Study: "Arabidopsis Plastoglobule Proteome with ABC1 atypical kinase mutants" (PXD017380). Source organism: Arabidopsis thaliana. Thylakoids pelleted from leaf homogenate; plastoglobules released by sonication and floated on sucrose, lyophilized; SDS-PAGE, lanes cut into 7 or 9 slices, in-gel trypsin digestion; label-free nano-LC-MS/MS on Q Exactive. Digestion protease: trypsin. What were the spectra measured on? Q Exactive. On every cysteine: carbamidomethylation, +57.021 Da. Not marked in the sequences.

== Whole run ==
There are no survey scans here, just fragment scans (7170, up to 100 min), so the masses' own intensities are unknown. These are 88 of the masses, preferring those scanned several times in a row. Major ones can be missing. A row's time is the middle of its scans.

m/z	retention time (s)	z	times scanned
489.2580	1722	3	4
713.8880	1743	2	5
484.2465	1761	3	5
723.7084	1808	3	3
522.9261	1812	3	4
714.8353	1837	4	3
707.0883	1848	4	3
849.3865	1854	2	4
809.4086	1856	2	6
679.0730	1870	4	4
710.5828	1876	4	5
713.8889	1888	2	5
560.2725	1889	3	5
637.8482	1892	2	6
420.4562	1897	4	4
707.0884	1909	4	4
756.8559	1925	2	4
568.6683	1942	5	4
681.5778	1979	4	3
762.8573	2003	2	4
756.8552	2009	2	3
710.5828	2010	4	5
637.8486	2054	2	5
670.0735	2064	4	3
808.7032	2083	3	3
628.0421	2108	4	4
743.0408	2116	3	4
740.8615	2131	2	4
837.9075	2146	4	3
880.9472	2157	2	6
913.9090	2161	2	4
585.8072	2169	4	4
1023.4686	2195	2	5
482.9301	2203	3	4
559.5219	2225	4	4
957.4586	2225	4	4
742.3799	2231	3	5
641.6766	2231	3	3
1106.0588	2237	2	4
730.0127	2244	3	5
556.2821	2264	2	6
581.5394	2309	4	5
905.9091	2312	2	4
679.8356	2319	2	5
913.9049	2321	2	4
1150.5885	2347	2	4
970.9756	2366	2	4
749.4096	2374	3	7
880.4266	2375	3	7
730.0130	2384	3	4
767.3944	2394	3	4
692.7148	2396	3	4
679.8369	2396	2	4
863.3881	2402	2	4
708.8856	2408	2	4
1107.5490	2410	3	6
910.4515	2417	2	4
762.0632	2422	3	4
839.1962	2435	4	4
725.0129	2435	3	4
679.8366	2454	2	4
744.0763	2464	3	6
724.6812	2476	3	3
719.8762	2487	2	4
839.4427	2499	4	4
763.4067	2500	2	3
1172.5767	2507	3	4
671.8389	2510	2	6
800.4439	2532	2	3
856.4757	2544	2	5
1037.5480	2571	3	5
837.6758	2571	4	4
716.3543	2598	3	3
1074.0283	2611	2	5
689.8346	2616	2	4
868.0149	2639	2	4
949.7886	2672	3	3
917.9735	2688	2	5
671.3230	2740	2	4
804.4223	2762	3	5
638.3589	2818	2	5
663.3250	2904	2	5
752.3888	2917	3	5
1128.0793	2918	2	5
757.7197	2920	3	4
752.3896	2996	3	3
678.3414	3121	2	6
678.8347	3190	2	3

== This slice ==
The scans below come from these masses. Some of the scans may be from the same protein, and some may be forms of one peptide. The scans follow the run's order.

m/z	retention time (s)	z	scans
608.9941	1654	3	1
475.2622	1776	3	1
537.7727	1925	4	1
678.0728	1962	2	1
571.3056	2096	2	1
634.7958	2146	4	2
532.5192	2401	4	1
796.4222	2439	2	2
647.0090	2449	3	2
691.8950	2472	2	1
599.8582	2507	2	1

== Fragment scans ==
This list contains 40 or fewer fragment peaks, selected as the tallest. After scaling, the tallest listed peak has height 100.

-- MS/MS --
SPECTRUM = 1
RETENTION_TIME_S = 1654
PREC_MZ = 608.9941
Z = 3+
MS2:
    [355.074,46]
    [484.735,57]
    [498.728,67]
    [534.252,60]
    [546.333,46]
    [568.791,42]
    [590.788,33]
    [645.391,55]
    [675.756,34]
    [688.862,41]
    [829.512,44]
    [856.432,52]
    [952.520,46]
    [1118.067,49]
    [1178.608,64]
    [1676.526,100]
Peptide call: LTAYHESGHAIVALNTK
How sure: good, 90%
Protein: ATP-dependent zinc metalloprotease FTSH 11, chloroplastic/mitochondrial (FTSH11, Q9FGM0)
Annotation:
546.333  y5
645.391  y6
829.512  y8
688.862  y13 2+
856.432  y16 2+
498.728  b9 2+
534.252  b10 2+
590.788  b11 2+

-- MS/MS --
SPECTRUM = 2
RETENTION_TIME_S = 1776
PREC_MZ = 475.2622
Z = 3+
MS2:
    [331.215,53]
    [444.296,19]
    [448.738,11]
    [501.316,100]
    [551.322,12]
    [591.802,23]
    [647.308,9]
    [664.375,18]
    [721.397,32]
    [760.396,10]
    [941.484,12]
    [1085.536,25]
Peptide call: LKPGSGYGYGLGVR
How sure: firm, 99%
Protein: Outer envelope protein 80, chloroplastic (OEP80, Q9C5J8)
Annotation:
331.215  y3
444.296  y4
501.316  y5
664.375  y6
721.397  y7
941.484  y9
1085.536  y11
591.802  y12 2+
760.396  b8

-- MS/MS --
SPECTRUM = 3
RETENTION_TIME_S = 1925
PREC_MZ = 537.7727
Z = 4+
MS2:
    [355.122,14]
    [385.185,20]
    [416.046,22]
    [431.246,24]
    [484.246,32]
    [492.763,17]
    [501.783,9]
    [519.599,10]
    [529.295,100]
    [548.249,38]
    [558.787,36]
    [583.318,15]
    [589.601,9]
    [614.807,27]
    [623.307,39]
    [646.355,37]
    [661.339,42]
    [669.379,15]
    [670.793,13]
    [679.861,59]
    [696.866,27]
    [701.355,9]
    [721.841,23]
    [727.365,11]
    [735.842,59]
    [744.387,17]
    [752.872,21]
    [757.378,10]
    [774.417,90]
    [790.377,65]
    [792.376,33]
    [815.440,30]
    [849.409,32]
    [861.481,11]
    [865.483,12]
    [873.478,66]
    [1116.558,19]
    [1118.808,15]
Peptide call: KGM(+15.99)SQLELEDQVQDDLKR
How sure: good, 90%
Protein: Coatomer subunit beta-1 (At4g31480, Q9SV21) (or a close relative)
Annotation:
646.355  y5
774.417  y6
873.478  y7
1116.558  y9
558.787  y9 2+
623.307  y10 2+
679.861  y11 2+
548.249  b5
661.339  b6
790.377  b7
757.378  y6-NH3
492.763  y8-NH3 2+

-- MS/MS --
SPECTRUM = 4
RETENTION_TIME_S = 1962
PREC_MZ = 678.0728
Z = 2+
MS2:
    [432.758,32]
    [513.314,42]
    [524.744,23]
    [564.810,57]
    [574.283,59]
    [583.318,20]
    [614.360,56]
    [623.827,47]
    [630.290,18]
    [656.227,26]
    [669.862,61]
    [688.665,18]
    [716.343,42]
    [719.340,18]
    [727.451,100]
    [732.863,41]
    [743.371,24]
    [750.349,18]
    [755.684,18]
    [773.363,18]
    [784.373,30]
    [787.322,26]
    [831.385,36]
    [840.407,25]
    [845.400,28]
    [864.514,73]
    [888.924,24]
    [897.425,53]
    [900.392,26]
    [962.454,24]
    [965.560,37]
Peptide call: unknown
A peptide near this m/z would explain some peaks: DLYTHLTPIQR/2 at m/z 678.87, with y4 513.314, y5 614.360, b5 630.290, y6 727.451, b6 743.371

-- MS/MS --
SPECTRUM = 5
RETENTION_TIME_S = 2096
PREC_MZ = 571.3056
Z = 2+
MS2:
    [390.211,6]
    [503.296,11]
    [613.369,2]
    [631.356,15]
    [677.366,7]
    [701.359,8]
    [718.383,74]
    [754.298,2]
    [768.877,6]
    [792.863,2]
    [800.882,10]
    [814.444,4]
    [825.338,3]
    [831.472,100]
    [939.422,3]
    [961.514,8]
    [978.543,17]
Peptide call: YFLSQLQSR
How sure: firm, 99%
Protein: Nuclear pore complex protein NUP205 (NUP205, F4KBW6)
Annotation:
390.211  y3
503.296  y4
631.356  y5
718.383  y6
831.472  y7
978.543  y8
701.359  y6-NH3
814.444  y7-NH3
961.514  y8-NH3

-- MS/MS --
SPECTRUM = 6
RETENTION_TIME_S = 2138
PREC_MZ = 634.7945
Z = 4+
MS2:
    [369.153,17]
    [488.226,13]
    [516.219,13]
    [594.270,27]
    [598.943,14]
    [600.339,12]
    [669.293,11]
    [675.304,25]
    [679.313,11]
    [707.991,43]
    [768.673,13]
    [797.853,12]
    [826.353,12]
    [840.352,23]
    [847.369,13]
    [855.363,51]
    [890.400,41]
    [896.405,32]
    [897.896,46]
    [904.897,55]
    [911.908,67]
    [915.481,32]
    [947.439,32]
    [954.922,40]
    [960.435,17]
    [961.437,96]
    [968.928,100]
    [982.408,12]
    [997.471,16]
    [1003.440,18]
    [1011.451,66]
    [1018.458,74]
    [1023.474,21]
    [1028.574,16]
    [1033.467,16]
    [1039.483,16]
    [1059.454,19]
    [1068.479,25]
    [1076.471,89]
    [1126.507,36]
Peptide call: unidentified

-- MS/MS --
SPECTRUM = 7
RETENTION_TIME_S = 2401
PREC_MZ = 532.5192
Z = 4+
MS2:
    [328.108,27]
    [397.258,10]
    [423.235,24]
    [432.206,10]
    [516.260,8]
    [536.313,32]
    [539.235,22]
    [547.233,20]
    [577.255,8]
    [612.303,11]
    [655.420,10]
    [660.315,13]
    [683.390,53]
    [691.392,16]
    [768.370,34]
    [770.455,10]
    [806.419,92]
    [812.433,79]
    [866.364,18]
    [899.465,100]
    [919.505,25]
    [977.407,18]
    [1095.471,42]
Peptide call: TQTTHAQPDDLIDFFHLK
How sure: good, 90%
Protein: Coatomer subunit beta-1 (At4g31480, Q9SV21) (or a close relative)
Annotation:
397.258  y3
691.392  y5
806.419  y6
919.505  y7
432.206  b4
768.370  b7
1095.471  b10
539.235  b10-H2O 2+
547.233  internal-DFFH

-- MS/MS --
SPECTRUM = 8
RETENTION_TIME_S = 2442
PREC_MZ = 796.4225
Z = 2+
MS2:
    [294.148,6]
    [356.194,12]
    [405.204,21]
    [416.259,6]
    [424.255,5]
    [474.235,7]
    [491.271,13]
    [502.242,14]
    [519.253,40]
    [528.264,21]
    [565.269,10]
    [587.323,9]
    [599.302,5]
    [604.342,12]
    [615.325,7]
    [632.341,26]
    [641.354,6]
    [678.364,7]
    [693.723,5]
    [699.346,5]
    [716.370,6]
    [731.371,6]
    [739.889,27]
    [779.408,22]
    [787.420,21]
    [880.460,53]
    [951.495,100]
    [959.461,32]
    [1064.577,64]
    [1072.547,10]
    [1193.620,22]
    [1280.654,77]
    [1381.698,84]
Peptide call: LPTSEIATTINEFR
How sure: firm, 99%
Protein: K(+) efflux antiporter 2, chloroplastic (KEA2, O65272)
Annotation:
565.269  y4
678.364  y5
779.408  y6
880.460  y7
951.495  y8
1064.577  y9
1193.620  y10
1280.654  y11
1381.698  y12
739.889  y13 2+
528.264  b5
641.354  b6
731.371  y13-NH3 2+
787.420  p-H2O 2+
599.302  internal-PTSEIA

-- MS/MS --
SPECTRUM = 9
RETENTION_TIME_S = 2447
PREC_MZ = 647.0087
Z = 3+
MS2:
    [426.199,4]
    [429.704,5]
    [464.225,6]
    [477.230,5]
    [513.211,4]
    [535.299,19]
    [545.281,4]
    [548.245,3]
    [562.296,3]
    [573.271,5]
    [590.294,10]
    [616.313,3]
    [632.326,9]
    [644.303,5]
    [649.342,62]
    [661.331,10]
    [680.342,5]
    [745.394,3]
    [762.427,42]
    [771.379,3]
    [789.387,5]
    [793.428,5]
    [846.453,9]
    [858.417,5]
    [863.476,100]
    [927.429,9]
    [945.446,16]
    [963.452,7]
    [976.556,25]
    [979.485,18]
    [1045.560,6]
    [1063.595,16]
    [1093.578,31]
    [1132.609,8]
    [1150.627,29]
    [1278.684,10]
Peptide call: unassigned

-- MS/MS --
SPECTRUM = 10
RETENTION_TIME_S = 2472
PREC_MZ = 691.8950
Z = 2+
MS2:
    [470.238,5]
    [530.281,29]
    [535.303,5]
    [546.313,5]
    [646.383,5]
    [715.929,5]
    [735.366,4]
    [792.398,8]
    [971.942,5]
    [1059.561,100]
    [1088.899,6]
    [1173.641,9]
Peptide call: LPIPGLGAENVFR
How sure: good, 90%
Protein: Protein ABCI12, chloroplastic (ABCI12, Q944H2)
Annotation:
535.303  y4
735.366  y6
792.398  y7
1059.561  y10
530.281  y10 2+

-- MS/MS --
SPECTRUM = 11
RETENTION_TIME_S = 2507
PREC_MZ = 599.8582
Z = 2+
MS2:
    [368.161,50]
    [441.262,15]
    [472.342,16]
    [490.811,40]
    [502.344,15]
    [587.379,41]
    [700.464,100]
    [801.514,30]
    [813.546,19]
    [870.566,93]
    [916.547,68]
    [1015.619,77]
Peptide call: EAQGILDLVIK
How sure: firm, 99%
Protein: Nuclear pore complex protein NUP205 (NUP205, F4KBW6)
Annotation:
472.342  y4
587.379  y5
700.464  y6
813.546  y7
870.566  y8
490.811  y9-H2O 2+
368.161  b4-H2O

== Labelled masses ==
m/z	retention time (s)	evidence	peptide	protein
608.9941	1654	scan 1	LTAYHESGHAIVALNTK	FTSH11
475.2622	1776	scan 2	LKPGSGYGYGLGVR	OEP80
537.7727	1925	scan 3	KGM(+15.99)SQLELEDQVQDDLKR	At4g31480 (or a close relative)
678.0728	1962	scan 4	unknown	-
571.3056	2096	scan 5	YFLSQLQSR	NUP205
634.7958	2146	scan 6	unknown	-
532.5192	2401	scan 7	TQTTHAQPDDLIDFFHLK	At4g31480 (or a close relative)
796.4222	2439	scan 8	LPTSEIATTINEFR	KEA2
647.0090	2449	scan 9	unknown	-
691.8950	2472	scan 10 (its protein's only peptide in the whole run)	LPIPGLGAENVFR	ABCI12 (rests on one peptide)
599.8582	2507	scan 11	EAQGILDLVIK	NUP205

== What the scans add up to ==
- Scans 3 and 7: 2 peptides of Coatomer subunit beta-1 (At4g31480, Q9SV21). These scans cover residues 662-679 and 682-699 of its 948 residues. Each could also come from a close relative.
- Scans 5 and 11: 2 peptides of Nuclear pore complex protein NUP205 (NUP205, F4KBW6). These scans cover residues 1380-1390 and 1418-1426 of its 1838 residues.